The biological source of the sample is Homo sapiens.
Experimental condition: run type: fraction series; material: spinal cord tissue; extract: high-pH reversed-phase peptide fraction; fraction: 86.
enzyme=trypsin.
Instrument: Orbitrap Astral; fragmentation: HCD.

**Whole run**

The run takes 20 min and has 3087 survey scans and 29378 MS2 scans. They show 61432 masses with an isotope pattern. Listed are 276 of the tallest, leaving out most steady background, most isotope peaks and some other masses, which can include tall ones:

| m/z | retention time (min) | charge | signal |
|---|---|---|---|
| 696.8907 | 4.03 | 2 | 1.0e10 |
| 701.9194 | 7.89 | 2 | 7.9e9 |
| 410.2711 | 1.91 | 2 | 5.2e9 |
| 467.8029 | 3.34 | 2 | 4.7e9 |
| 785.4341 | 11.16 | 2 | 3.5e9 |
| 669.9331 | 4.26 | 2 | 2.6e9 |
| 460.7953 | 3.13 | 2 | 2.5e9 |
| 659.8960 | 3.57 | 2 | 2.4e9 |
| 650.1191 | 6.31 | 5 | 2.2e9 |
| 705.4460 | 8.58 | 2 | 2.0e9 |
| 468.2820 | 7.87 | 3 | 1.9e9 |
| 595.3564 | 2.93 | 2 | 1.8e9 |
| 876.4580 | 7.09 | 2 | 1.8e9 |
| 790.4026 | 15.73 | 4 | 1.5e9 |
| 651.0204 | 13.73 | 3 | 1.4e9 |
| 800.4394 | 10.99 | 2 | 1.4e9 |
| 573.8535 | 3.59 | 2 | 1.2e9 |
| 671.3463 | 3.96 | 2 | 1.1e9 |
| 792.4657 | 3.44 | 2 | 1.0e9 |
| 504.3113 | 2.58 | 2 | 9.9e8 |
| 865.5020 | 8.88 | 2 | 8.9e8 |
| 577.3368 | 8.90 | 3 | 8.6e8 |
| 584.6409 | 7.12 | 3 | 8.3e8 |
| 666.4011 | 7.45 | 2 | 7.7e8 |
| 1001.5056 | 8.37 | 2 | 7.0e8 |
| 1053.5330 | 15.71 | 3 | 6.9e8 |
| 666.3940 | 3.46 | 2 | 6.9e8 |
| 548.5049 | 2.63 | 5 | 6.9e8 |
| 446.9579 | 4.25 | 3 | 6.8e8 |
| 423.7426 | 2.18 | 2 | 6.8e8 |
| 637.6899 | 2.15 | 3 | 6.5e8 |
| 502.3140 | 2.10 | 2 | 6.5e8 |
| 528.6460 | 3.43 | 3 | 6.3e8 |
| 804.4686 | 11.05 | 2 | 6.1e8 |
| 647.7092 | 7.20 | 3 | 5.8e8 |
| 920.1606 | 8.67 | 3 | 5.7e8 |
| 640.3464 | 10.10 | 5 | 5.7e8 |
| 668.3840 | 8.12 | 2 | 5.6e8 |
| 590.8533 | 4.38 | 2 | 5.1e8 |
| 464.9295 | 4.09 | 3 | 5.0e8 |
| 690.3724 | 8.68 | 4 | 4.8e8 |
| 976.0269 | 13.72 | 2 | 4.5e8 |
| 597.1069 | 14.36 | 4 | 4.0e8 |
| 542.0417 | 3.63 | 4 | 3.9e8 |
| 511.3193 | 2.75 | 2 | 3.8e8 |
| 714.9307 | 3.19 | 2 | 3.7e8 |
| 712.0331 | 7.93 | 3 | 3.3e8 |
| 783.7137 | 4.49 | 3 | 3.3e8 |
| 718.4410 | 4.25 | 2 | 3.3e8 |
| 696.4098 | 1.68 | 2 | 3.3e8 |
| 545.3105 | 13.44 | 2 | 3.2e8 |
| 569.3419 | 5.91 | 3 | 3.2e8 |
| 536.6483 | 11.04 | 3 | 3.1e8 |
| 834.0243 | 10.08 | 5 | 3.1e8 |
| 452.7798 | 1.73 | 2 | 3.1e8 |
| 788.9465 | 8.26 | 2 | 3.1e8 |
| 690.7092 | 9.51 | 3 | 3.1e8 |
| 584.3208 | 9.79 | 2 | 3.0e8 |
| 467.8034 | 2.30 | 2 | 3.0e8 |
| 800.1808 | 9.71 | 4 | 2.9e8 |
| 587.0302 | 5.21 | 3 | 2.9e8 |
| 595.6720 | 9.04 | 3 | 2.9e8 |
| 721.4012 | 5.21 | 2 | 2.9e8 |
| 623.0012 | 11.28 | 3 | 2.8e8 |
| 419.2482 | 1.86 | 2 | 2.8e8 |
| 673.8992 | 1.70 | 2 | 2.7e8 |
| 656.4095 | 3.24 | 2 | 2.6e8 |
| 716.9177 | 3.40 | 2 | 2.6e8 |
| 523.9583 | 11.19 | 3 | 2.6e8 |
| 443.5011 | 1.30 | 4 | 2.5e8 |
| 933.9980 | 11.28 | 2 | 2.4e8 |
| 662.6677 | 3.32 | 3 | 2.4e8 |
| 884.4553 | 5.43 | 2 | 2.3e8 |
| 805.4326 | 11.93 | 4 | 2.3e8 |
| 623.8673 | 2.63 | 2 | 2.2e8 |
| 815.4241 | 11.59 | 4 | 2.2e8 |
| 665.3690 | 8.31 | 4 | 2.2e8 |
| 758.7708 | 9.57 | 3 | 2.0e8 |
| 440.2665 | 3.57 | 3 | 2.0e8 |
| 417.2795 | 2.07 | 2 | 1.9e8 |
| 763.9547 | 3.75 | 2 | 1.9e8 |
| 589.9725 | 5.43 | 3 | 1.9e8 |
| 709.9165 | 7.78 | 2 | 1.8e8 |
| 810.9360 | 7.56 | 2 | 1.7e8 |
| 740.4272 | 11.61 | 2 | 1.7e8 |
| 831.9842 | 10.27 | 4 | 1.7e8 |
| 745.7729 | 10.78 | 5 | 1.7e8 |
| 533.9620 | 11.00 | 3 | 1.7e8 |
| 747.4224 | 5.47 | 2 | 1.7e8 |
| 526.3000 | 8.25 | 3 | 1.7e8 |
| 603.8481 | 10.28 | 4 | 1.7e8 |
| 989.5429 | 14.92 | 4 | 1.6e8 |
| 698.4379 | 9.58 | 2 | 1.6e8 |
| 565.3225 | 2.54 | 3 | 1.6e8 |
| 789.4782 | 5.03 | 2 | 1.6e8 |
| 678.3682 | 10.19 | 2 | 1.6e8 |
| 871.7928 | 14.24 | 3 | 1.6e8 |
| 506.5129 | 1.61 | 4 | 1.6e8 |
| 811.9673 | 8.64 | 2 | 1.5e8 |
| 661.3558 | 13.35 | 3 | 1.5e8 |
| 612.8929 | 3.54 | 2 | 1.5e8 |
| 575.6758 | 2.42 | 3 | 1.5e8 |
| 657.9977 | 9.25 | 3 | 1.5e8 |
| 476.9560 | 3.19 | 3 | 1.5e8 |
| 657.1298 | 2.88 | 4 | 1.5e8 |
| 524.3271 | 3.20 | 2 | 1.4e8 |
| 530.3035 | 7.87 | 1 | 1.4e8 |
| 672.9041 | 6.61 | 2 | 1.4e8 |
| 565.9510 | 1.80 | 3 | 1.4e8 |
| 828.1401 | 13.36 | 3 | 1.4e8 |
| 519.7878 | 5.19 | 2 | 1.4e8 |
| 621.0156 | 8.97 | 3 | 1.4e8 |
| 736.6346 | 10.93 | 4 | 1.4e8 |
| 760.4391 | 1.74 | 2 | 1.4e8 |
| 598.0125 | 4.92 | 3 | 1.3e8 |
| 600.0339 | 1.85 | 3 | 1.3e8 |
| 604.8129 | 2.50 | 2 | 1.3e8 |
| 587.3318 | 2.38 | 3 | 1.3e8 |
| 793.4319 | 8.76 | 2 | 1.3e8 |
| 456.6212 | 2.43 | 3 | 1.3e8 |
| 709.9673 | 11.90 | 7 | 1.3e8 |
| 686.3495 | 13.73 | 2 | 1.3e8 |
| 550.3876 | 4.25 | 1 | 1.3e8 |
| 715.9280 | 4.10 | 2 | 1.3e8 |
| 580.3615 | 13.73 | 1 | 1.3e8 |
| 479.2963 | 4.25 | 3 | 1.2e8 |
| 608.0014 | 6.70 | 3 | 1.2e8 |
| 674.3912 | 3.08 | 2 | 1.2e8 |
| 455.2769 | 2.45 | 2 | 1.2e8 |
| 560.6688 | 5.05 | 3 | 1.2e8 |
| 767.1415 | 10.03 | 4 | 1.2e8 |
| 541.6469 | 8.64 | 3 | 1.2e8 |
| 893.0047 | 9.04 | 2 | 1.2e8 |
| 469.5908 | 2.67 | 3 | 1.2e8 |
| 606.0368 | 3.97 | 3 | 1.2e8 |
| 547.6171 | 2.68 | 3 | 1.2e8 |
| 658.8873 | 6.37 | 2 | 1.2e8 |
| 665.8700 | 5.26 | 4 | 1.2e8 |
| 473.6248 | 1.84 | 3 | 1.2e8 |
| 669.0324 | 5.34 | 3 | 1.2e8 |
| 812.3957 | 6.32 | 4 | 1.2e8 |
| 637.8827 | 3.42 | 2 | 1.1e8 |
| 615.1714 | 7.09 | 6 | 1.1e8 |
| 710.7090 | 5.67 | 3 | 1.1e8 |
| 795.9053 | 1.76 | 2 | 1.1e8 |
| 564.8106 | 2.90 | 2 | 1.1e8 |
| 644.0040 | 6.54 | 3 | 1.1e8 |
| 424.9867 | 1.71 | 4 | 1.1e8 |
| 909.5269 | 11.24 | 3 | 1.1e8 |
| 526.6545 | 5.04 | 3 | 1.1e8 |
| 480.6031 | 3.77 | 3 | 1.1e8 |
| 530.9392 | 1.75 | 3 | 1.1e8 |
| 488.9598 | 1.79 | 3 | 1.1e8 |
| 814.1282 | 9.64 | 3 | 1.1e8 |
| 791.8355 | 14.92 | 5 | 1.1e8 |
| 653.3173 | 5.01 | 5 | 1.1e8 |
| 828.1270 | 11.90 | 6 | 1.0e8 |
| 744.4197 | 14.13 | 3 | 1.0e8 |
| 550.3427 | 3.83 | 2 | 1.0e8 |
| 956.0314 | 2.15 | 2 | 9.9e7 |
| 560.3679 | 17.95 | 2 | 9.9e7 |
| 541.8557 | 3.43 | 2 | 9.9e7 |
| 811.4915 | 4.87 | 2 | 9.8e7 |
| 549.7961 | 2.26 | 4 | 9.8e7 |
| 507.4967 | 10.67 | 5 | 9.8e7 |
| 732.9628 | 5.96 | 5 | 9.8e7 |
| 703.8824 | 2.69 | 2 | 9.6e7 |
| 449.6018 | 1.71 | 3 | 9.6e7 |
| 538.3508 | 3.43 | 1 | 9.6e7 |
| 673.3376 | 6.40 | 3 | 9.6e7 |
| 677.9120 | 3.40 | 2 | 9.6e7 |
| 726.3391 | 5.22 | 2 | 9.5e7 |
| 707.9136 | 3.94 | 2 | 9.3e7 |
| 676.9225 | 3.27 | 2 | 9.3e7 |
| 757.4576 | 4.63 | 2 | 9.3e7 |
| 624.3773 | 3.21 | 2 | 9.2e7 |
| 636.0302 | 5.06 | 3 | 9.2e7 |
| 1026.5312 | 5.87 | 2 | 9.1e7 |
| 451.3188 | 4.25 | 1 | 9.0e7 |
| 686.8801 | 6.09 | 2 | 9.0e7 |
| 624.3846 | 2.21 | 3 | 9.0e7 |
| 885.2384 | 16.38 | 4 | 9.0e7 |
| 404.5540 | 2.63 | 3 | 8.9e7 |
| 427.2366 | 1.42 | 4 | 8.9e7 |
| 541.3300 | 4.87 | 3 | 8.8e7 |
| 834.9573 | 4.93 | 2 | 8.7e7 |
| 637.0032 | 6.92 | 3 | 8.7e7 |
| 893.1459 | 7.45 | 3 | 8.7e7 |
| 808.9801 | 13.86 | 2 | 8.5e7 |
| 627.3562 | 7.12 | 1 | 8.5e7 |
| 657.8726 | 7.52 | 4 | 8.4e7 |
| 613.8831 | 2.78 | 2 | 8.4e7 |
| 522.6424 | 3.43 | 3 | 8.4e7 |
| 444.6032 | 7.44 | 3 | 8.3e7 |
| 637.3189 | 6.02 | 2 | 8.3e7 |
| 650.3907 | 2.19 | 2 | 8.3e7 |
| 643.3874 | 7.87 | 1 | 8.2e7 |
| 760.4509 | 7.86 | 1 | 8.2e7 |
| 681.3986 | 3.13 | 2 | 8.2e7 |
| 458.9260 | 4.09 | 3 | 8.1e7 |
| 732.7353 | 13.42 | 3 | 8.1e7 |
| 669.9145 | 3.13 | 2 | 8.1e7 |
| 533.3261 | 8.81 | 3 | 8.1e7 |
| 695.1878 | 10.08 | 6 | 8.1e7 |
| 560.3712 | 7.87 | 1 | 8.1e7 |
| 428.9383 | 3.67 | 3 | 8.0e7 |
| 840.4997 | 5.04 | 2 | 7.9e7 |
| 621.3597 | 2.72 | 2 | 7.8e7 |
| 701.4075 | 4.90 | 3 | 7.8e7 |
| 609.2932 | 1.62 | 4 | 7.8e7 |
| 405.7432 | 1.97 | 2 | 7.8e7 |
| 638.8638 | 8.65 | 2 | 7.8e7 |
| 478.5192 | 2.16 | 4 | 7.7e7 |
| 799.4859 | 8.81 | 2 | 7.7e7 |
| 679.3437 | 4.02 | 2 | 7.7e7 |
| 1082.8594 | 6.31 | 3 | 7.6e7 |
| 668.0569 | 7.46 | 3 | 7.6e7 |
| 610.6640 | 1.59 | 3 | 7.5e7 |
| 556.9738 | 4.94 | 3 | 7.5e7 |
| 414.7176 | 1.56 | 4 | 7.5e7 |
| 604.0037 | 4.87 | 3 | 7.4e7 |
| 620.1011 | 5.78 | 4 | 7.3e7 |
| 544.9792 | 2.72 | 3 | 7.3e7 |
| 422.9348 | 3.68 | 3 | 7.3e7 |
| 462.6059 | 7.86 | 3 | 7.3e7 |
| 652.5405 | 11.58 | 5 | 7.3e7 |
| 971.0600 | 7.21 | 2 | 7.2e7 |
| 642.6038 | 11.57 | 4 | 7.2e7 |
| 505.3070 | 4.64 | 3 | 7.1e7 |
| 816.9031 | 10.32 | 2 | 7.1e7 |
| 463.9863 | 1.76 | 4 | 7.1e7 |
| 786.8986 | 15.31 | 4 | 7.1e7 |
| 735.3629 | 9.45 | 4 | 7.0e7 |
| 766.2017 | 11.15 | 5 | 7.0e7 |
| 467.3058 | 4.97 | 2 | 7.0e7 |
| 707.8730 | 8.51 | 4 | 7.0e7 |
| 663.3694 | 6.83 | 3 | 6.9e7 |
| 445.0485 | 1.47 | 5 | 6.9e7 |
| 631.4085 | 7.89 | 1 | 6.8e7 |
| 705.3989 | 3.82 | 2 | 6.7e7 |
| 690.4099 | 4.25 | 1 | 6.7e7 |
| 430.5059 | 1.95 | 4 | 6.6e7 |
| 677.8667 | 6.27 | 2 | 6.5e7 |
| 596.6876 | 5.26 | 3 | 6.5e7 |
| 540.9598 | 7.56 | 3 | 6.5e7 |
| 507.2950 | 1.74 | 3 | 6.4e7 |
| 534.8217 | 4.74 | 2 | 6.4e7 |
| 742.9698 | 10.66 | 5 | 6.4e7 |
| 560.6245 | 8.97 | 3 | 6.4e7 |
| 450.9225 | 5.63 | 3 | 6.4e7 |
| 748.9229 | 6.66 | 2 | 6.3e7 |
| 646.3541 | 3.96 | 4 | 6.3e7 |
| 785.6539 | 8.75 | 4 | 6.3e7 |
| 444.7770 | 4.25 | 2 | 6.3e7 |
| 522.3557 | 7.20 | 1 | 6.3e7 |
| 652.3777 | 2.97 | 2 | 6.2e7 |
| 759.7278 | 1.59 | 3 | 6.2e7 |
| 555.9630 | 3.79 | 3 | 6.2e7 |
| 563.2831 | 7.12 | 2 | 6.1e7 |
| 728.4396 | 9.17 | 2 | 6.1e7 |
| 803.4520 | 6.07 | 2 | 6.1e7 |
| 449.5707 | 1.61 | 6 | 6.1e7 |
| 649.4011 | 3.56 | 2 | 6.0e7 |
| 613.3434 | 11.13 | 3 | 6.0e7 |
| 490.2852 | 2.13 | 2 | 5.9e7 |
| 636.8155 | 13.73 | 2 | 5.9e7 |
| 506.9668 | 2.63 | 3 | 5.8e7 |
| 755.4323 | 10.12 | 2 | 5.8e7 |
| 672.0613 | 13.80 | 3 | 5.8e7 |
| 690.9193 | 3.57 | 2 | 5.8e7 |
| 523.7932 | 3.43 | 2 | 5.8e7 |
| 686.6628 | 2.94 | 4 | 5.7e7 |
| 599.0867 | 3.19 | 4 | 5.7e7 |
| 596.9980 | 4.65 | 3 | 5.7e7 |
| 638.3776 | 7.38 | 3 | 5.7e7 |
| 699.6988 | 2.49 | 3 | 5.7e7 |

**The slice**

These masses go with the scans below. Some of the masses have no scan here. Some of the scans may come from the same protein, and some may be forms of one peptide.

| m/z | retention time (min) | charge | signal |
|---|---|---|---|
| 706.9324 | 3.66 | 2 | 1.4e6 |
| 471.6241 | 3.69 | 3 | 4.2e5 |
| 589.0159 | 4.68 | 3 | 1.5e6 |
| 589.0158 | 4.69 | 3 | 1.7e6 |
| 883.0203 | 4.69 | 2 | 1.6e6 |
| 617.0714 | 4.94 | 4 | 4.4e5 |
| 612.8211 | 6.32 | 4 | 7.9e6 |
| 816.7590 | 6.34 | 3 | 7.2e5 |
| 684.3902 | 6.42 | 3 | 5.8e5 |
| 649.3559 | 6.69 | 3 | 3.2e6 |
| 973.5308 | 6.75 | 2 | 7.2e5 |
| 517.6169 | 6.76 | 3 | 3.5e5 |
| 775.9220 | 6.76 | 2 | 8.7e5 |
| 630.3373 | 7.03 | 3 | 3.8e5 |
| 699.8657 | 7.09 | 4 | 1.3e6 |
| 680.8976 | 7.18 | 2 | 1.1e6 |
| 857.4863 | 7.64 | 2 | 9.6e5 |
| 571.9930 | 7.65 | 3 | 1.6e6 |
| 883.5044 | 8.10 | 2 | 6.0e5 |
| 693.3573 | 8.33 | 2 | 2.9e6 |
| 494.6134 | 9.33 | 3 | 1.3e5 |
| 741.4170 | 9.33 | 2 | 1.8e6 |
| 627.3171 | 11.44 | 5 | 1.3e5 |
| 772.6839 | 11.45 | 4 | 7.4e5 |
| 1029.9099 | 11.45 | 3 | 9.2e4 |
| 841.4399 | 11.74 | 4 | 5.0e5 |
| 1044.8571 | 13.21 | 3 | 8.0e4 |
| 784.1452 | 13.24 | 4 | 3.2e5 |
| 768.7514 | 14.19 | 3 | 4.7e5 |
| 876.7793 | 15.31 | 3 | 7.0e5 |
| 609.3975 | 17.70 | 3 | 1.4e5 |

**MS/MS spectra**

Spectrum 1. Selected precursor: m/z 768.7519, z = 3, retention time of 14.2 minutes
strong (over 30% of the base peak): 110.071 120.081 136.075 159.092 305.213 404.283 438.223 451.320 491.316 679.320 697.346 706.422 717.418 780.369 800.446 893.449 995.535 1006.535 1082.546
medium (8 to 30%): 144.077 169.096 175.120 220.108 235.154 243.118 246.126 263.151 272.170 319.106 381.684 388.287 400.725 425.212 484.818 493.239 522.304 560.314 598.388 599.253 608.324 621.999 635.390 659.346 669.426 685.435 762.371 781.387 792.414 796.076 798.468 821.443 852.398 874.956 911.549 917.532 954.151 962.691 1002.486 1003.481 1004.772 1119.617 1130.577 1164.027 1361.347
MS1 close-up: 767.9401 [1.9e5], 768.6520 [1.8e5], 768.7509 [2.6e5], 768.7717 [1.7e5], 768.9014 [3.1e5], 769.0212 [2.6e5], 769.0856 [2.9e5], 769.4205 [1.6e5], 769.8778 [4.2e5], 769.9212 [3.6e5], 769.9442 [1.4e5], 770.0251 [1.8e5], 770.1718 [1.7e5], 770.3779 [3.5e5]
Likeliest peptide: [TMTpro]-SDGDTILLNC[Carbamidomethyl]LEAFK[TMTpro] [99%]
Protein: Zinc finger FYVE domain-containing protein 26 (ZFYVE26, Q68DK2)
Ions assigned: y1 (451.320); y2 (598.388); y3 (669.426); y4 (798.468); y5 (911.549); b4 (679.320); b5 (780.369); b6 (893.449); b7 (1006.535); b8 (1119.617); immonium F (120.081); intact tag (305.213)

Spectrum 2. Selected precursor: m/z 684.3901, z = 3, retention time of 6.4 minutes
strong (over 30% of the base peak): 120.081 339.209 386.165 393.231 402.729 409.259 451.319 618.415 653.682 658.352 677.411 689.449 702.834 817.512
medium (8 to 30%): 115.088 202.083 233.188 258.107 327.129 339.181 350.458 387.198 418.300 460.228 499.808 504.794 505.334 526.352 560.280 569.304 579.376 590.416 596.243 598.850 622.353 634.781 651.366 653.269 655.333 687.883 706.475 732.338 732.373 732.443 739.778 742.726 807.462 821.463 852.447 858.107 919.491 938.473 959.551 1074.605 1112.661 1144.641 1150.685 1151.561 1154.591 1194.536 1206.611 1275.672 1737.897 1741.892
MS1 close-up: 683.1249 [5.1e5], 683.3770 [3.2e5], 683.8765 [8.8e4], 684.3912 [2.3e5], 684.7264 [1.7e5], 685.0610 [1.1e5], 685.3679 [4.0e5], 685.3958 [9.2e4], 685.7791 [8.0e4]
Likeliest peptide: [TMTpro]-LSLAQEQVGGSPEK[TMTpro] [99%]
Protein: Complement C4-A (C4A, P0C0L4) (or a close relative)
Ions assigned: y1 (451.319); y3 (677.411); y3²⁺ (339.209); y5 (821.463); b1 (418.300); b2 (505.334); b3 (618.415); b4 (689.449); b5 (817.512); b7 (1074.605); y5-NH3²⁺ (402.729); y7-H2O (959.551); a3 (590.416); internal-GGS (202.083); internal-QEQ (386.165)

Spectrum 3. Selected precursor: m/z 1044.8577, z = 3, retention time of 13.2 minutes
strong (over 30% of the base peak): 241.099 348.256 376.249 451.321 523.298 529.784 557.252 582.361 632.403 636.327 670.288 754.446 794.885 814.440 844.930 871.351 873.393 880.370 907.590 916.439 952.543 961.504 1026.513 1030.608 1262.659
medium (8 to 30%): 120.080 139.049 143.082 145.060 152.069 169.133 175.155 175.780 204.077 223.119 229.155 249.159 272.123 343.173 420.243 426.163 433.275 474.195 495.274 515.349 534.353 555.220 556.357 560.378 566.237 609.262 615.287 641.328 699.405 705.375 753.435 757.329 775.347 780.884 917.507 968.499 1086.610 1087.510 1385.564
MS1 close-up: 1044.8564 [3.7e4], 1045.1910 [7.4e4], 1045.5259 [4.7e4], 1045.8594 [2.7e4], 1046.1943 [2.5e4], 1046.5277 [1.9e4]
Likeliest peptide: [TMTpro]-GSIHDFPGFDPNQDAEALYTAMK[TMTpro] [99%]
Protein: Annexin A6 (ANXA6, P08133)
Ions assigned: y1 (451.321); y2 (582.361); y4 (754.446); y5 (917.507); y6 (1030.608); b4 (699.405); b5 (814.440); b6 (961.504); b7²⁺ (529.784); b9 (1262.659); b12²⁺ (794.885); b14²⁺ (916.439); a3 (534.353); internal-AEA (272.123); internal-FDPN (474.195); immonium F (120.080)

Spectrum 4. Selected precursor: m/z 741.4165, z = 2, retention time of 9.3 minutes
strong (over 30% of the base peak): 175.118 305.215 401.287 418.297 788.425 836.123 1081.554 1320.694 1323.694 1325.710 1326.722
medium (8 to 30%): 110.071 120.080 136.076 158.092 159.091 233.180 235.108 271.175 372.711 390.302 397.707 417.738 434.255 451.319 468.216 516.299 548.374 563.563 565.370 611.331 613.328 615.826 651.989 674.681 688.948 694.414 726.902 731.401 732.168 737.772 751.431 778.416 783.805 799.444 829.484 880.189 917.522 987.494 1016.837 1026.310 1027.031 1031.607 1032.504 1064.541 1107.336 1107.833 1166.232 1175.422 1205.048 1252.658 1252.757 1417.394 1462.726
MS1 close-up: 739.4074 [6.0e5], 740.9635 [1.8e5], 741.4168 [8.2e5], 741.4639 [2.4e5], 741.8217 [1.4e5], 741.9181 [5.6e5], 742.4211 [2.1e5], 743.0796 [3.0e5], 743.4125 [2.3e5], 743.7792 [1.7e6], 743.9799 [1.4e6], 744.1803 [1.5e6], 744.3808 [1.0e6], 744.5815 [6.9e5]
Likeliest peptide: [TMTpro]-IFEGTNDILR [99%]
Protein: Very long-chain specific acyl-CoA dehydrogenase, mitochondrial (ACADVL, P49748)
Ions assigned: y1 (175.118); y3 (401.287); y6 (731.401); y7 (788.425); y9 (1064.541); b1 (418.297); b2 (565.370); b3 (694.414); b4 (751.431); b7 (1081.554); y1-NH3 (158.092); y2-NH3 (271.175); y5-NH3 (613.328); a1 (390.302); immonium F (120.080); intact tag (305.215)

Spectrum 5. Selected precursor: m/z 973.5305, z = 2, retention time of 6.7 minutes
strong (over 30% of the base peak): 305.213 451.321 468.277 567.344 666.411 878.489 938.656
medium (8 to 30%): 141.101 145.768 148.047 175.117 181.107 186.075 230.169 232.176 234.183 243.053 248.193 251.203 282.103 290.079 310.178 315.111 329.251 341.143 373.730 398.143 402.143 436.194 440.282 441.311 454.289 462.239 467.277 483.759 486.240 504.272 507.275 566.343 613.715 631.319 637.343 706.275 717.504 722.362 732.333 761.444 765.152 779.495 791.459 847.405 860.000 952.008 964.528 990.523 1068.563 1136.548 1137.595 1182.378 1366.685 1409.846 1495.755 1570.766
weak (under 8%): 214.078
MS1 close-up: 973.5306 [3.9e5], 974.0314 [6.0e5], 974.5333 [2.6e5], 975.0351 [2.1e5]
Likeliest peptide: [TMTpro]-YVVLC[Carbamidomethyl]ESPQDK[TMTpro] [99%]
Protein: TBC1 domain family member 15 (TBC1D15, Q8TC07)
Ions assigned: y1 (451.321); y2 (566.343); y4 (791.459); y5 (878.489); y6²⁺ (504.272); b1 (468.277); b2 (567.344); b3 (666.411); b4 (779.495); b6 (1068.563); b10 (1495.755); y6-NH3 (990.523); b7-H2O (1137.595); a1 (440.282); p-H2O²⁺ (964.528); internal-PQD (341.143); intact tag (305.213)

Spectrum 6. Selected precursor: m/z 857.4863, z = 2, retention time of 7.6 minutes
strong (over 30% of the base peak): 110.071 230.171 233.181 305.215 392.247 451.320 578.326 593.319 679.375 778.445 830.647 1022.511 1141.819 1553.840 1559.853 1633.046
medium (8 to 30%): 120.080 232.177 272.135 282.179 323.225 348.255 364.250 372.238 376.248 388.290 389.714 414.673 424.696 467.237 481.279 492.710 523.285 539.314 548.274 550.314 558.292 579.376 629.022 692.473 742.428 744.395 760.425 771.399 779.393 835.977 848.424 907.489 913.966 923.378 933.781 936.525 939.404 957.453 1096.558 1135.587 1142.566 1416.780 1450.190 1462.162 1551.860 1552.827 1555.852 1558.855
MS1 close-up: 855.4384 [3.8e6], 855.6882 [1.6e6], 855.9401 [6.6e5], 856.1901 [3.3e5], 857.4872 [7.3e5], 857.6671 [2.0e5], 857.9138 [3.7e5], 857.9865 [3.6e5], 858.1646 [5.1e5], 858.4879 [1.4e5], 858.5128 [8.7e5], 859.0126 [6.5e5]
Likeliest peptide: [TMTpro]-SWTVEDLQK[TMTpro] [99%]
Protein: Serine/threonine-protein kinase 4 (STK4, Q13043)
Ions assigned: y1 (451.320); y2 (579.376); y3 (692.473); y5 (936.525); b1 (392.247); b2 (578.326); b3 (679.375); b4 (778.445); b5 (907.489); b6 (1022.511); b7 (1135.587); b4-H2O (760.425); a1 (364.250); intact tag (305.215)

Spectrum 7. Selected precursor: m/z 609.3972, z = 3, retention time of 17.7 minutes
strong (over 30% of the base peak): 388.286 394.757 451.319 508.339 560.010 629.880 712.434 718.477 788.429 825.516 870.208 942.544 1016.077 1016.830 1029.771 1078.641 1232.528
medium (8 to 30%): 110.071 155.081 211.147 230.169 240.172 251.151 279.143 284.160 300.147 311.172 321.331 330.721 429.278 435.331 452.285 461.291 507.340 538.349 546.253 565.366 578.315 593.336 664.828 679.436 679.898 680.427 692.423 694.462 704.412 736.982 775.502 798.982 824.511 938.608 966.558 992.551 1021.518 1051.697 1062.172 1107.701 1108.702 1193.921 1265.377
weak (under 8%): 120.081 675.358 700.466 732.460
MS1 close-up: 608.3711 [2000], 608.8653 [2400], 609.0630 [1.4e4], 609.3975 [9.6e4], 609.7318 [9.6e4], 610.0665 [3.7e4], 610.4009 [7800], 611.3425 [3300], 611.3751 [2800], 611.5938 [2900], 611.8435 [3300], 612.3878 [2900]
Likeliest peptide: [TMTpro]-FLFILLGPLGK[TMTpro] [99%]
Protein: Sodium-driven chloride bicarbonate exchanger (SLC4A10, Q6U841)
Ions assigned: y1 (451.319); y2 (508.339); y4 (718.477); y5 (775.502); b1 (452.285); b2 (565.366); b3 (712.434); b4 (825.516); b5 (938.608); b6 (1051.697); b7 (1108.702); y4-H2O (700.466); y10-NH3²⁺ (679.436); immonium F (120.081)

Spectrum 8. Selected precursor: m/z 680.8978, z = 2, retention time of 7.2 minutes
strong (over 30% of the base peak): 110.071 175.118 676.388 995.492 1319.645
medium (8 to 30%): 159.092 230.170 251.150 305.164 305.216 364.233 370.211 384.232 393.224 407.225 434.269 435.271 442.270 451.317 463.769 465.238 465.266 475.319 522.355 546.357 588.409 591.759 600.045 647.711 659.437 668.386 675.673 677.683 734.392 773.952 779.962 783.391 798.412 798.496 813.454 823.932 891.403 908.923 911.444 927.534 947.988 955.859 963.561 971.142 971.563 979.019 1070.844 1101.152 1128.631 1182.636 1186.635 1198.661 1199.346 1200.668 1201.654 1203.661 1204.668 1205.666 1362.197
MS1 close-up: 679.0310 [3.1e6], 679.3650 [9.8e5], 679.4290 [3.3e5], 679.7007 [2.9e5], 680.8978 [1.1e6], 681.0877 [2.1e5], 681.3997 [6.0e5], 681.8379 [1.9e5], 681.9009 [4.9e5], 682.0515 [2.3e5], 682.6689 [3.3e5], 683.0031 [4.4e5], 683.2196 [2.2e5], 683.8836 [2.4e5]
Likeliest peptide: [TMTpro]-EELHLIFR [98%]
Protein: Cyclin-dependent kinase 18 (CDK18, Q07002)
Ions assigned: y1 (175.118); y3 (435.271); y6 (798.496); y7 (927.534); b3 (676.388); b4 (813.454); b4²⁺ (407.225); b5²⁺ (463.769); y2-NH3 (305.164); y5-NH3 (668.386); internal-LHL (364.233); immonium H (110.071); intact tag (305.216)

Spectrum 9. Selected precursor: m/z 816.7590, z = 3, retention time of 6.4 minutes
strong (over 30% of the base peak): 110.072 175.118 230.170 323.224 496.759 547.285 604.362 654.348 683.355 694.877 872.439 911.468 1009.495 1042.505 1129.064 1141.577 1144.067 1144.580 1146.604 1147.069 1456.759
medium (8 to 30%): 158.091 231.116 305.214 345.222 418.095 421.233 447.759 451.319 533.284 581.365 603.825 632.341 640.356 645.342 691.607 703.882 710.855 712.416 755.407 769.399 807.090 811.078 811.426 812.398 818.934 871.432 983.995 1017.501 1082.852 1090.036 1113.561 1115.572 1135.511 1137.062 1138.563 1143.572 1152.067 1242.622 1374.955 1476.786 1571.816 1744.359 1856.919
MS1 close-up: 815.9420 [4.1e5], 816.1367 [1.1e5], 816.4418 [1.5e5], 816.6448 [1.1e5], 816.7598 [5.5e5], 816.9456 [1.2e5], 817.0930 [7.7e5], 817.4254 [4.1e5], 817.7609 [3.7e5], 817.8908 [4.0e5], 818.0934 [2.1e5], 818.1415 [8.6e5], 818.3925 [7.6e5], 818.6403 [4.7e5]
Likeliest peptide: [TMTpro]-MRPSTDTITVMVENSHGLR [99%]
Protein: Complement C4-A (C4A, P0C0L4) (or a close relative)
Ions assigned: y1 (175.118); y3 (345.222); y6 (683.355); y7 (812.398); y8 (911.468); y9 (1042.505); y10 (1141.577); y11 (1242.622); y13 (1456.759); y17 (1856.919); b6²⁺ (496.759); b7²⁺ (547.285); b8²⁺ (603.825); b9²⁺ (654.348); b10²⁺ (703.882); b11²⁺ (769.399); b12²⁺ (818.934); b15²⁺ (983.995); y1-NH3 (158.091); y16-H2O²⁺ (871.432); b9-H2O²⁺ (645.342); b10-H2O²⁺ (694.877); b18-NH3²⁺ (1129.064); p-NH3³⁺ (811.078); internal-VM (231.116); immonium H (110.072); intact tag (305.214)

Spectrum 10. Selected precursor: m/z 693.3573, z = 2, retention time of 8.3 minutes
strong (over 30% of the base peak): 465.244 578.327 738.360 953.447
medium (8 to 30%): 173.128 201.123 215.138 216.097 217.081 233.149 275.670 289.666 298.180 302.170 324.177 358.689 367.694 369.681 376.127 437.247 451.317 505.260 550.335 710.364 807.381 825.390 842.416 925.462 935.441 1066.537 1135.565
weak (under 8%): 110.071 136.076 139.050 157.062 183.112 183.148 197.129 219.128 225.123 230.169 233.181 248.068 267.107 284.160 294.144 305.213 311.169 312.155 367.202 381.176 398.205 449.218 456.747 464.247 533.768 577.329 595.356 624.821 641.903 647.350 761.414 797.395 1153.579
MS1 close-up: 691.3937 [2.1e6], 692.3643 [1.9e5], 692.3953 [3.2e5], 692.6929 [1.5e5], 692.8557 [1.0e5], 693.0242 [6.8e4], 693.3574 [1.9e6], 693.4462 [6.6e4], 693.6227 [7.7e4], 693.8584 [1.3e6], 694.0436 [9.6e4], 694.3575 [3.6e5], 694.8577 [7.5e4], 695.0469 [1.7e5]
Likeliest peptide: [TMTpro]-C[Carbamidomethyl]IC[Carbamidomethyl]SQLSLT [99%]
Protein: Secernin-1 (SCRN1, Q12765)
Ions assigned: y2 (233.149); b1 (465.244); b2 (578.327); b3 (738.360); b4 (825.390); b5 (953.447); b6 (1066.537); y2-H2O (215.138); y3-H2O (302.170); b4-H2O (807.381); b5-H2O (935.441); b7-H2O (1135.565); a1 (437.247); a2 (550.335); a3 (710.364); a4 (797.395); internal-LS-CO (173.128); internal-LS-H2O (183.112); internal-LS (201.123); internal-SQ (216.097); internal-C[Carbamidomethyl]S (248.068); internal-C[Carbamidomethyl]SQ (376.127); intact tag (305.213)

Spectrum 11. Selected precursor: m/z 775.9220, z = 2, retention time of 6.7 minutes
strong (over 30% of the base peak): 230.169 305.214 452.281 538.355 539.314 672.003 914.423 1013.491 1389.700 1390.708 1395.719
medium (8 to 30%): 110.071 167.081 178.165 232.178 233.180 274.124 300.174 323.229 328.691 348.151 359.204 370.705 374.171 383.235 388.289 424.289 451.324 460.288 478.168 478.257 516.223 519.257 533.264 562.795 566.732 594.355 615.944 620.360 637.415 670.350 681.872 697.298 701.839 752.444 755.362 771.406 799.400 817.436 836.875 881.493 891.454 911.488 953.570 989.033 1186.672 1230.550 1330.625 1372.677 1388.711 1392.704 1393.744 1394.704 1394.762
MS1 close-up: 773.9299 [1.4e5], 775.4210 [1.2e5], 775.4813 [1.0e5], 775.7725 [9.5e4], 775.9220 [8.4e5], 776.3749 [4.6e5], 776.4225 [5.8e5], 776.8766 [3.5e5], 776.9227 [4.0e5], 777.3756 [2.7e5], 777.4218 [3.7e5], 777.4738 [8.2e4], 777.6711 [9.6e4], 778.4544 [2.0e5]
Likeliest peptide: [TMTpro]-FSMEDVSK[TMTpro] [99%]
Protein: Cyclin-dependent kinase 18 (CDK18, Q07002)
Ions assigned: y1 (451.324); y2 (538.355); y3 (637.415); y4 (752.444); y5 (881.493); b1 (452.281); b2 (539.314); b3 (670.350); b4 (799.400); b5 (914.423); b6 (1013.491); a1 (424.289); a4 (771.406); intact tag (305.214)

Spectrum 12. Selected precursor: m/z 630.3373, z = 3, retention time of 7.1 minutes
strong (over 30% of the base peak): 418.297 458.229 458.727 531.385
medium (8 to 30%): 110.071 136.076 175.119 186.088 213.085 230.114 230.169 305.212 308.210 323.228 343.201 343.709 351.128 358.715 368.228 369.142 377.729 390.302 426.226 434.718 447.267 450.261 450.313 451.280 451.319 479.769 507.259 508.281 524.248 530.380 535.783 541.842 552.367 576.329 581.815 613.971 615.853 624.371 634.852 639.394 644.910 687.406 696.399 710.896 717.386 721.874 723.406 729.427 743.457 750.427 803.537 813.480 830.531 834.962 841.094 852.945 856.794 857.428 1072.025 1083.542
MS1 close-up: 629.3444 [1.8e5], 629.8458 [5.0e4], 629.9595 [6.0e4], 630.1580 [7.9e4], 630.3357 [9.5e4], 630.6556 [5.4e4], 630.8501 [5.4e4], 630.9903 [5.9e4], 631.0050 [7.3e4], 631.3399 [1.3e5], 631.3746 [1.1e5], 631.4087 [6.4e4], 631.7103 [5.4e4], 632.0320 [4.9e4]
Likeliest peptide: [TMTpro]-IIPDC[Carbamidomethyl]SMESTK[TMTpro] [99%]
Protein: Upstream stimulatory factor 1 (USF1, P22415)
Ions assigned: y1 (451.319); y2 (552.367); y3 (639.394); b1 (418.297); b2 (531.385); b4 (743.457); y4-H2O (750.427); a1 (390.302); intact tag (305.212)

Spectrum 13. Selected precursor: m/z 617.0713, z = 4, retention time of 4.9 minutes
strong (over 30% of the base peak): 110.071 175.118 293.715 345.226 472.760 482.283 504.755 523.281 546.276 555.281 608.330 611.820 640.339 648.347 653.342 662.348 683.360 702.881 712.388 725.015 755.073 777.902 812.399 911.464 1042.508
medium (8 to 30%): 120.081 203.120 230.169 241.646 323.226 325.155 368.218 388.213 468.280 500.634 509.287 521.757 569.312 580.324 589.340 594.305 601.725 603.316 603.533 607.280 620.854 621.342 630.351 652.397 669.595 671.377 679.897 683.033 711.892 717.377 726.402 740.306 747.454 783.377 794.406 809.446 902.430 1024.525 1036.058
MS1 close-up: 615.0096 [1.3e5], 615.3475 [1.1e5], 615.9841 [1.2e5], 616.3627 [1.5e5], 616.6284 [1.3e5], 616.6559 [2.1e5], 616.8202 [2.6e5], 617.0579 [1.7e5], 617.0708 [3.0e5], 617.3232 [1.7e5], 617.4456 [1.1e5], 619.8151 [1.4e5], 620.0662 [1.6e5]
Likeliest peptide: [TMTpro]-M[Oxidation]RPSTDTITVMVENSHGLR picked at isotope +1 [95%]; or [TMTpro]-MRP[Oxidation]STDTITVMVENSHGLR picked at isotope +1 [5%]
Protein: Complement C4-A (C4A, P0C0L4) (or a close relative)
Ions assigned (top candidate): y1 (175.118); y3 (345.226); y4 (482.283); y4²⁺ (241.646); y5 (569.312); y6 (683.360); y7 (812.399); y8 (911.464); y9 (1042.508); y9²⁺ (521.757); b6²⁺ (504.755); b7²⁺ (555.281); b8²⁺ (611.820); b9²⁺ (662.348); b10²⁺ (711.892); b4-NH3²⁺ (388.213); b7-H2O²⁺ (546.276); b8-NH3²⁺ (603.316); b9-H2O²⁺ (653.342); b10-H2O²⁺ (702.881); immonium H (110.071); b10²⁺ M+1 (712.388)

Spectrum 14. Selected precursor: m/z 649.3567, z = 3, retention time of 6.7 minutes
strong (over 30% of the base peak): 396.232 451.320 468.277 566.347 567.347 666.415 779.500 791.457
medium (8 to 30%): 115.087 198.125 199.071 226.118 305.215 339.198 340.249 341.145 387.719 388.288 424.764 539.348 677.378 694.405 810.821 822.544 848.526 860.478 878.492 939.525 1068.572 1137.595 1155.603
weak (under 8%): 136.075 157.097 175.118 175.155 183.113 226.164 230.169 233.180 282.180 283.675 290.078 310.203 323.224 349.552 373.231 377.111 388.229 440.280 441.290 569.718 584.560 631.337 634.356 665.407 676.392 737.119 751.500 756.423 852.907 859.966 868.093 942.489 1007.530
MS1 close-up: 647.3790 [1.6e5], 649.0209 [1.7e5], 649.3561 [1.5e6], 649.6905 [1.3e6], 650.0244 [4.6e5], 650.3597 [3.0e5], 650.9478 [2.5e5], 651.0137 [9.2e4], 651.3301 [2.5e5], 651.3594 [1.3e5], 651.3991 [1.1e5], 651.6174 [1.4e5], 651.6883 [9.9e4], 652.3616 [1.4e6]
The same neutral mass as scan 5, at another charge and at about the same time. Recurring here: scan 5's b2, b3, b4, b6, y1, y2, y4 and y5.
Likeliest peptide: [TMTpro]-YVVLC[Carbamidomethyl]ESPQDK[TMTpro] [99%]
Protein: TBC1 domain family member 15 (TBC1D15, Q8TC07)
Ions assigned: y1 (451.320); y1²⁺ (226.164); y2 (566.347); y2²⁺ (283.675); y3 (694.405); y4 (791.457); y4²⁺ (396.232); y5 (878.492); y6 (1007.530); b1 (468.277); b2 (567.347); b3 (666.415); b4 (779.500); b5 (939.525); b6 (1068.572); b7 (1155.603); y3-H2O (676.392); y3-NH3 (677.378); y4-NH3²⁺ (387.719); y5-H2O (860.478); b7-H2O (1137.595); a1 (440.280); a2 (539.348); a4 (751.500); internal-PQ-CO (198.125); internal-PQ (226.118); internal-C[Carbamidomethyl]E (290.078); internal-PQD (341.145); internal-C[Carbamidomethyl]ES (377.111); immonium Y (136.075); intact tag (305.215)

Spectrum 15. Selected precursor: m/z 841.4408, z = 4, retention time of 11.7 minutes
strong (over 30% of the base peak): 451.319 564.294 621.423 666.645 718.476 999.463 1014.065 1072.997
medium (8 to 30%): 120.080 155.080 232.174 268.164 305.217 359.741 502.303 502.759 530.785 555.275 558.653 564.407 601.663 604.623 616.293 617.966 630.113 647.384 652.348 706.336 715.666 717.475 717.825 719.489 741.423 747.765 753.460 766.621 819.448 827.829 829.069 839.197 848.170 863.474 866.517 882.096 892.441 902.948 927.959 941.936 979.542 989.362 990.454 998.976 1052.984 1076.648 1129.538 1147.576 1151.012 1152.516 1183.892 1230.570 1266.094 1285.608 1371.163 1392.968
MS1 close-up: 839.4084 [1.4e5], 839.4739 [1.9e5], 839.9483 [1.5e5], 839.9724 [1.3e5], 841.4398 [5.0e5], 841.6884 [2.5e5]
Likeliest peptide: [TMTpro]-GSDPSTHQRPPSEMADFLSDAIPGLK[TMTpro] picked at isotope +1 [90%]
Protein: TBC1 domain family member 15 (TBC1D15, Q8TC07)
Ions assigned: y1 (451.319); y2 (564.407); y3 (621.423); y4 (718.476); y4²⁺ (359.741); b3 (564.294); b14³⁺ (604.623); b16²⁺ (999.463); b16³⁺ (666.645); b17²⁺ (1072.997); b17³⁺ (715.666); b18²⁺ (1129.538); b20²⁺ (1230.570); b21²⁺ (1266.094); b22³⁺ (882.096); b23²⁺ (1371.163); b16-H2O²⁺ (990.454); internal-PG (155.080); internal-IPG (268.164); immonium F (120.080)

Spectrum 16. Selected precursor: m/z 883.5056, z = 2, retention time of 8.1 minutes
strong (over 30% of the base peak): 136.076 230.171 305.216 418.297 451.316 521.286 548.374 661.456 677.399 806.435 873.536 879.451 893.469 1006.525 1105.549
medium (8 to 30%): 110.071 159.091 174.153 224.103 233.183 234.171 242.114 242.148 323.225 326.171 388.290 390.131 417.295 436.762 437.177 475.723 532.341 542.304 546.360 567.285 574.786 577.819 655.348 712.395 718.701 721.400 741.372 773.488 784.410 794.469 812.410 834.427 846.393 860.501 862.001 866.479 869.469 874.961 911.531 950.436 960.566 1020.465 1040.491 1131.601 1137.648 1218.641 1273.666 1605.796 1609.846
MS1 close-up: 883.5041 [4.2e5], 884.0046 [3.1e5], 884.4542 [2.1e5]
Likeliest peptide: [TMTpro]-LQMESPDLPK[TMTpro] [99%]
Protein: Cyclin-dependent kinase 18 (CDK18, Q07002)
Ions assigned: y1 (451.316); y2 (548.374); y3 (661.456); y5 (873.536); y6 (960.566); b1 (418.297); b2 (546.360); b3 (677.399); b4 (806.435); b5 (893.469); b7 (1105.549); b8 (1218.641); internal-PDL (326.171); intact tag (305.216)

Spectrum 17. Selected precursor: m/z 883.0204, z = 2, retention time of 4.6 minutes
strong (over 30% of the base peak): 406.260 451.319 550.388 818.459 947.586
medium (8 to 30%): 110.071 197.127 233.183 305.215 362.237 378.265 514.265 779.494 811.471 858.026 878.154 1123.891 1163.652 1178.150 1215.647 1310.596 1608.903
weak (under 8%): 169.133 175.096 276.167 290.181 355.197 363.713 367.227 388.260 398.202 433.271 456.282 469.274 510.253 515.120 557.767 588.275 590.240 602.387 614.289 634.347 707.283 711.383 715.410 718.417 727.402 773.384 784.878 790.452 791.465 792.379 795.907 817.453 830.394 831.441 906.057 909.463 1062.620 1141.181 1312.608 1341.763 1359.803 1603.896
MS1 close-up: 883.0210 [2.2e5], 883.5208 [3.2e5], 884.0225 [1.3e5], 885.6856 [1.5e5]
Likeliest peptide: [TMTpro]-TPVTDPATGAVK[TMTpro] [99%]
Protein: Very long-chain specific acyl-CoA dehydrogenase, mitochondrial (ACADVL, P49748)
Ions assigned: y1 (451.319); y2 (550.388); y5 (779.494); y7 (947.586); y8 (1062.620); y9 (1163.652); y11 (1359.803); b1 (406.260); b3 (602.387); b5 (818.459); b10 (1215.647); y11-H2O (1341.763); a1 (378.265); internal-PV-CO (169.133); internal-PV (197.127); internal-PATGA (398.202); internal-PVTDP (510.253); intact tag (305.215)

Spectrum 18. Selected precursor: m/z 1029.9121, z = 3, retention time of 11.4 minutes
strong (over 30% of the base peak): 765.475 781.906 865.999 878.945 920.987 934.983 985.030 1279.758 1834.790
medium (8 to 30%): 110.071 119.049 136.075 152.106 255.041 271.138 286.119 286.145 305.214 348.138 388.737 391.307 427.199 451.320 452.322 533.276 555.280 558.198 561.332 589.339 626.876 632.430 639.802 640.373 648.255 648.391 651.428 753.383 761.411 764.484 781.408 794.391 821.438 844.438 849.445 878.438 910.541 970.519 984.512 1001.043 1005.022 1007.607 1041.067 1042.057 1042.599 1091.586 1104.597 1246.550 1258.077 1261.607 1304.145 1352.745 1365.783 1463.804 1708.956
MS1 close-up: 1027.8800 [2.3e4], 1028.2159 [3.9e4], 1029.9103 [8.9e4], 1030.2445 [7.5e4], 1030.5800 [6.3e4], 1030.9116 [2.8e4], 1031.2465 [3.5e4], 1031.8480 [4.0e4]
Likeliest peptide: [TMTpro]-GK[TMTpro]EENISC[Carbamidomethyl]DNLVLEINSLK[TMTpro] [99%]
Protein: Translation initiation factor eIF2B subunit epsilon (EIF2B5, Q13144)
Ions assigned: y1 (451.320); y3 (651.428); y4 (765.475); y6 (1007.607); b6 (1279.758); b6²⁺ (640.373); b9²⁺ (821.438); b10²⁺ (878.438); b11²⁺ (934.983); b12²⁺ (984.512); b13²⁺ (1041.067); intact tag (305.214)

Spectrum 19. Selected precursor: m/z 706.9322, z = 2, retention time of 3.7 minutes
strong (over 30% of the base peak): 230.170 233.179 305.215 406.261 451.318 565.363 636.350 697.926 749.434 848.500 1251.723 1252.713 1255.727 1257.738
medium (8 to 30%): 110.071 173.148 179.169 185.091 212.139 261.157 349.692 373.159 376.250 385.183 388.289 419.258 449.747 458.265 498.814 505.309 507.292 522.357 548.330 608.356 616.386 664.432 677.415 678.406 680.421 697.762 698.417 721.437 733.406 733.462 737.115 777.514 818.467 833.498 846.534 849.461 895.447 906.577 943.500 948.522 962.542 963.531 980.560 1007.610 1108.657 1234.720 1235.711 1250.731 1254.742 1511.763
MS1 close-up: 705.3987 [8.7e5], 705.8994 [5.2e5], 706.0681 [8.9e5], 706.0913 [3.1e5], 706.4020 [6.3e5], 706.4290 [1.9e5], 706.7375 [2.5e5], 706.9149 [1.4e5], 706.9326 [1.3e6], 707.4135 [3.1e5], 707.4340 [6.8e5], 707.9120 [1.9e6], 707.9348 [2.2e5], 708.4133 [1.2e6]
Likeliest peptide: [TMTpro]-TTELVNK[TMTpro] [99%]
Protein: DNA repair protein RAD50 (RAD50, Q92878)
Ions assigned: y1 (451.318); y2 (565.363); y3 (664.432); y4 (777.514); y6 (1007.610); b1 (406.261); b3 (636.350); b4 (749.434); b5 (848.500); b6 (962.542); y2-NH3 (548.330); a3 (608.356); a4 (721.437); p-H2O²⁺ (697.926); p-NH3²⁺ (698.417); intact tag (305.215)

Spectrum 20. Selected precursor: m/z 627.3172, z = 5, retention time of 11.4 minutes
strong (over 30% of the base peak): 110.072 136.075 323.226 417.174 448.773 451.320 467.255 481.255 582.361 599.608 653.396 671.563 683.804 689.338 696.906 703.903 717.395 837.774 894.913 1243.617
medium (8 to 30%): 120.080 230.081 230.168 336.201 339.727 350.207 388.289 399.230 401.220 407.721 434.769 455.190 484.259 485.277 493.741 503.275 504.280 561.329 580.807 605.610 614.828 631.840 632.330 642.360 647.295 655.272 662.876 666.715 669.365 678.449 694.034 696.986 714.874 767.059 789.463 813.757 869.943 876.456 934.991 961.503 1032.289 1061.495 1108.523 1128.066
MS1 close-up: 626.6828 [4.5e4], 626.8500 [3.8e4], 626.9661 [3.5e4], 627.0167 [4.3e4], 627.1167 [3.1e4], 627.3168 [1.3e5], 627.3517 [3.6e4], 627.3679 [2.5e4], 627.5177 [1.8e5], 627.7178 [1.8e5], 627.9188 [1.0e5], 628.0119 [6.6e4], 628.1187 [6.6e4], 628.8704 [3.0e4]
Same neutral mass as scan 3, at another charge, but 2 min earlier. Recurring here: scan 3's b6, y1 and y2.
Likeliest peptide: [TMTpro]-GSIHDFPGFDPNQDAEALYTAMK[TMTpro] [90%]
Protein: Annexin A6 (ANXA6, P08133)
Ions assigned: y1 (451.320); y2 (582.361); y3 (653.396); b4²⁺ (350.207); b5²⁺ (407.721); b6 (961.503); b6²⁺ (481.255); b10²⁺ (689.338); b18²⁺ (1108.523); y13-NH3²⁺ (869.943); internal-DFPG (417.174); internal-DPNQ (455.190); immonium H (110.072); immonium F (120.080); immonium Y (136.075)

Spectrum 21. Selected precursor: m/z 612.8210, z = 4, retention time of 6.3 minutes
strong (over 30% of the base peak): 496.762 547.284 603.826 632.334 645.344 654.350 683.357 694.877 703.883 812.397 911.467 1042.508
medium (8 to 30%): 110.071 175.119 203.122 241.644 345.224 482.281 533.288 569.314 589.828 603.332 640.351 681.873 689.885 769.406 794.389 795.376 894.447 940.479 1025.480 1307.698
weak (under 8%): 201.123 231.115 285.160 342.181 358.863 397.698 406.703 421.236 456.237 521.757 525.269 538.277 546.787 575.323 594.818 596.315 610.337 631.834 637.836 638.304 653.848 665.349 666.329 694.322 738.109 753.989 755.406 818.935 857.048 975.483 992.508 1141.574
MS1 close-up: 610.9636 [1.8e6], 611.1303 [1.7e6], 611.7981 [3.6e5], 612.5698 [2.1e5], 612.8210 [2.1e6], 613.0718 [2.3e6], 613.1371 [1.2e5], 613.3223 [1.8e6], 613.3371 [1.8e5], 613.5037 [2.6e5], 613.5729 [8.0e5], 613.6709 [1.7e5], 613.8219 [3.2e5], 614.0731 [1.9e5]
Same neutral mass as scan 9, in a different charge state and at about the same time. Shared peaks include scan 9's b12²⁺, y1, y3, y6, y7, y8, y9 and y10.
Likeliest peptide: [TMTpro]-MRPSTDTITVMVENSHGLR [99%]
Protein: Complement C4-A (C4A, P0C0L4) (or a close relative)
Ions assigned: y1 (175.119); y3 (345.224); y4 (482.281); y4²⁺ (241.644); y5 (569.314); y5²⁺ (285.160); y6 (683.357); y6²⁺ (342.181); y7 (812.397); y7²⁺ (406.703); y8 (911.467); y8²⁺ (456.237); y9 (1042.508); y9²⁺ (521.757); y10 (1141.574); b6 (992.508); b6²⁺ (496.762); b7²⁺ (547.284); b8²⁺ (603.826); b9 (1307.698); b9²⁺ (654.350); b10²⁺ (703.883); b11²⁺ (769.406); b12²⁺ (818.935); b14²⁺ (940.479); y6-H2O (665.349); y6-NH3 (666.329); y7-H2O (794.389); y7-NH3 (795.376); y7-H2O²⁺ (397.698); y8-NH3 (894.447); y9-NH3 (1025.480); b2-NH3 (575.323); b6-NH3 (975.483); b7-H2O²⁺ (538.277); b8-H2O²⁺ (594.818); b9-H2O²⁺ (645.344); b10-H2O²⁺ (694.877); internal-TV (201.123); internal-VM-CO (203.122); internal-VM (231.115); immonium H (110.071)

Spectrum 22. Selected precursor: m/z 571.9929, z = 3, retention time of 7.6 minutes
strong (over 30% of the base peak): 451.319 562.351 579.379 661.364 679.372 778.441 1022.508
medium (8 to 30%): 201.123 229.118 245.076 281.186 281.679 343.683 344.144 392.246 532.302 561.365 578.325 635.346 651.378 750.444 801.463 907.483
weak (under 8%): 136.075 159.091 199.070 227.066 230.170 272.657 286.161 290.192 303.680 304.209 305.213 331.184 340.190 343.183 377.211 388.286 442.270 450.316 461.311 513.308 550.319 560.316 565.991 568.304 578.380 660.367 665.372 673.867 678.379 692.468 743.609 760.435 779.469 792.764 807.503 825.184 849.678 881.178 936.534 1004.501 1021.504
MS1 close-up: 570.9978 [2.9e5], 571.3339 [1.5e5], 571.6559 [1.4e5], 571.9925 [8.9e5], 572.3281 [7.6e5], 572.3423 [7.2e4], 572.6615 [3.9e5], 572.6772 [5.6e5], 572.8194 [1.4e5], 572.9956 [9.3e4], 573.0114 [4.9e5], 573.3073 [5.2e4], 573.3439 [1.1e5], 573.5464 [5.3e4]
The same neutral mass as scan 6, in a different charge state and at about the same time. Recurring here: that scan's b3, b4, b5, b6, y1, y2, y3 and y5.
Likeliest peptide: [TMTpro]-SWTVEDLQK[TMTpro] [99%]
Protein: Serine/threonine-protein kinase 4 (STK4, Q13043)
Ions assigned: y1 (451.319); y2 (579.379); y2²⁺ (290.192); y3 (692.468); y5 (936.534); b1 (392.246); b2 (578.325); b3 (679.372); b4 (778.441); b5 (907.483); b6 (1022.508); y2-H2O (561.365); y2-NH3 (562.351); y2-NH3²⁺ (281.679); b2-H2O (560.316); b3-H2O (661.364); b4-H2O (760.435); b6-H2O (1004.501); a3 (651.378); a4 (750.444); p-H2O³⁺ (565.991); internal-TV (201.123); internal-ED-H2O (227.066); internal-VE (229.118); internal-ED (245.076); internal-VED (344.144); immonium W (159.091); intact tag (305.213)

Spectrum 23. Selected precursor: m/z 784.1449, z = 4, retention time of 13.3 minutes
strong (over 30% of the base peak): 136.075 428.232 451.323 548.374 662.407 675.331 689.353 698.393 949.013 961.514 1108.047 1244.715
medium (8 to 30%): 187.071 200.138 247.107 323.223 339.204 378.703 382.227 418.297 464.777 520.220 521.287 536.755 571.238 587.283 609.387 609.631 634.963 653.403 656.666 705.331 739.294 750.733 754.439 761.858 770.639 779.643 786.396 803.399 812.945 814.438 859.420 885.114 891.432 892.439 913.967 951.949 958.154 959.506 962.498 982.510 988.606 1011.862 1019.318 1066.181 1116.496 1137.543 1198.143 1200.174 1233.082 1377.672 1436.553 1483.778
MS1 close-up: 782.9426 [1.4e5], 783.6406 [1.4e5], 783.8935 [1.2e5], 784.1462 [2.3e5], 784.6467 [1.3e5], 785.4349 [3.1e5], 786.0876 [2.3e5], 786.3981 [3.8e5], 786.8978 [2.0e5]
Likeliest peptide: [TMTpro]-GSIHDFPGFDPNQDAEALYTAMK[TMTpro] picked at isotope +1 [80%]
Protein: Annexin A6 (ANXA6, P08133), if the peptide is right
Ions assigned: y1 (451.323); y3 (653.403); y4 (754.439); b5 (814.438); b6 (961.514); b10 (1377.672); b10²⁺ (689.353); b15²⁺ (951.949); p-NH3⁴⁺ (779.643); immonium Y (136.075)

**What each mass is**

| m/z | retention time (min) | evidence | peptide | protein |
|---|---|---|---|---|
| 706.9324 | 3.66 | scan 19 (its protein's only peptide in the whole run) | [TMTpro]-TTELVNK[TMTpro] | RAD50 (rests on one peptide) |
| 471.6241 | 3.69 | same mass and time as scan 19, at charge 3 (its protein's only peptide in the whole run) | [TMTpro]-TTELVNK[TMTpro] | RAD50 (rests on one peptide) |
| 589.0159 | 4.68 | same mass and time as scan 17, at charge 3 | [TMTpro]-TPVTDPATGAVK[TMTpro] | ACADVL |
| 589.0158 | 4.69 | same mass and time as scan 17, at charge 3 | [TMTpro]-TPVTDPATGAVK[TMTpro] | ACADVL |
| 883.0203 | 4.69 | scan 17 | [TMTpro]-TPVTDPATGAVK[TMTpro] | ACADVL |
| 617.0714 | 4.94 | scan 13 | [TMTpro]-M[Oxidation]RPSTDTITVMVENSHGLR picked at isotope +1 (site uncertain) | C4A (or a close relative) |
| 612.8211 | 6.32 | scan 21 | [TMTpro]-MRPSTDTITVMVENSHGLR | C4A (or a close relative) |
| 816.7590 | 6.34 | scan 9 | [TMTpro]-MRPSTDTITVMVENSHGLR | C4A (or a close relative) |
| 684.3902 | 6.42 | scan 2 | [TMTpro]-LSLAQEQVGGSPEK[TMTpro] | C4A (or a close relative) |
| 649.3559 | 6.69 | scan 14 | [TMTpro]-YVVLC[Carbamidomethyl]ESPQDK[TMTpro] | TBC1D15 |
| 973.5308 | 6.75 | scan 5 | [TMTpro]-YVVLC[Carbamidomethyl]ESPQDK[TMTpro] | TBC1D15 |
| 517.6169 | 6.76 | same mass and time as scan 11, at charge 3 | [TMTpro]-FSMEDVSK[TMTpro] | CDK18 |
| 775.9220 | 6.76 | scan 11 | [TMTpro]-FSMEDVSK[TMTpro] | CDK18 |
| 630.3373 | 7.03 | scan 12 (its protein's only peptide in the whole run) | [TMTpro]-IIPDC[Carbamidomethyl]SMESTK[TMTpro] | USF1 (rests on one peptide) |
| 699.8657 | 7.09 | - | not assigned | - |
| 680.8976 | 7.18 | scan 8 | [TMTpro]-EELHLIFR | CDK18 |
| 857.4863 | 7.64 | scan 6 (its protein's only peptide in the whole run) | [TMTpro]-SWTVEDLQK[TMTpro] | STK4 (rests on one peptide) |
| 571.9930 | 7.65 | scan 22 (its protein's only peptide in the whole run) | [TMTpro]-SWTVEDLQK[TMTpro] | STK4 (rests on one peptide) |
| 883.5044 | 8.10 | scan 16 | [TMTpro]-LQMESPDLPK[TMTpro] | CDK18 |
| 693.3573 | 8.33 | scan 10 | [TMTpro]-C[Carbamidomethyl]IC[Carbamidomethyl]SQLSLT | SCRN1 |
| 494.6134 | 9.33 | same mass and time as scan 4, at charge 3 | [TMTpro]-IFEGTNDILR | ACADVL |
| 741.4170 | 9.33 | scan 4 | [TMTpro]-IFEGTNDILR | ACADVL |
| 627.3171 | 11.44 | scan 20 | [TMTpro]-GSIHDFPGFDPNQDAEALYTAMK[TMTpro] | ANXA6 |
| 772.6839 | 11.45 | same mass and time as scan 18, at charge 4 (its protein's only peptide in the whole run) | [TMTpro]-GK[TMTpro]EENISC[Carbamidomethyl]DNLVLEINSLK[TMTpro] | EIF2B5 (rests on one peptide) |
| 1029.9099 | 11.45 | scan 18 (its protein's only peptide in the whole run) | [TMTpro]-GK[TMTpro]EENISC[Carbamidomethyl]DNLVLEINSLK[TMTpro] | EIF2B5 (rests on one peptide) |
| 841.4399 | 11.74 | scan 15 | [TMTpro]-GSDPSTHQRPPSEMADFLSDAIPGLK[TMTpro] picked at isotope +1 | TBC1D15 |
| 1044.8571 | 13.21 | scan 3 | [TMTpro]-GSIHDFPGFDPNQDAEALYTAMK[TMTpro] | ANXA6 |
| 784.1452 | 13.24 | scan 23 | [TMTpro]-GSIHDFPGFDPNQDAEALYTAMK[TMTpro] picked at isotope +1 (uncertain) | ANXA6, if the peptide is right |
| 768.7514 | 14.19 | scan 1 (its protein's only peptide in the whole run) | [TMTpro]-SDGDTILLNC[Carbamidomethyl]LEAFK[TMTpro] | ZFYVE26 (rests on one peptide) |
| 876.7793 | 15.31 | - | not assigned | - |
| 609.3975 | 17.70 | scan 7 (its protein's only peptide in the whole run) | [TMTpro]-FLFILLGPLGK[TMTpro] | SLC4A10 (rests on one peptide) |

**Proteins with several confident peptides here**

- Scans 2, 9, 13 and 21: 2 peptides of Complement C4-A (C4A, P0C0L4). These scans cover residues 167-185 and 1086-1099 of its 1744 residues. Each could also come from a close relative.
- Scans 4 and 17: 2 peptides of Very long-chain specific acyl-CoA dehydrogenase, mitochondrial (ACADVL, P49748). These scans cover residues 265-276 and 460-469 of its 655 residues.
- Scans 5, 14 and 15: 2 peptides of TBC1 domain family member 15 (TBC1D15, Q8TC07). These scans cover residues 180-190 and 263-288 of its 691 residues.
- Scans 8, 11 and 16: 3 peptides of Cyclin-dependent kinase 18 (CDK18, Q07002). These scans cover residues 88-95, 113-122 and 348-355 of its 474 residues.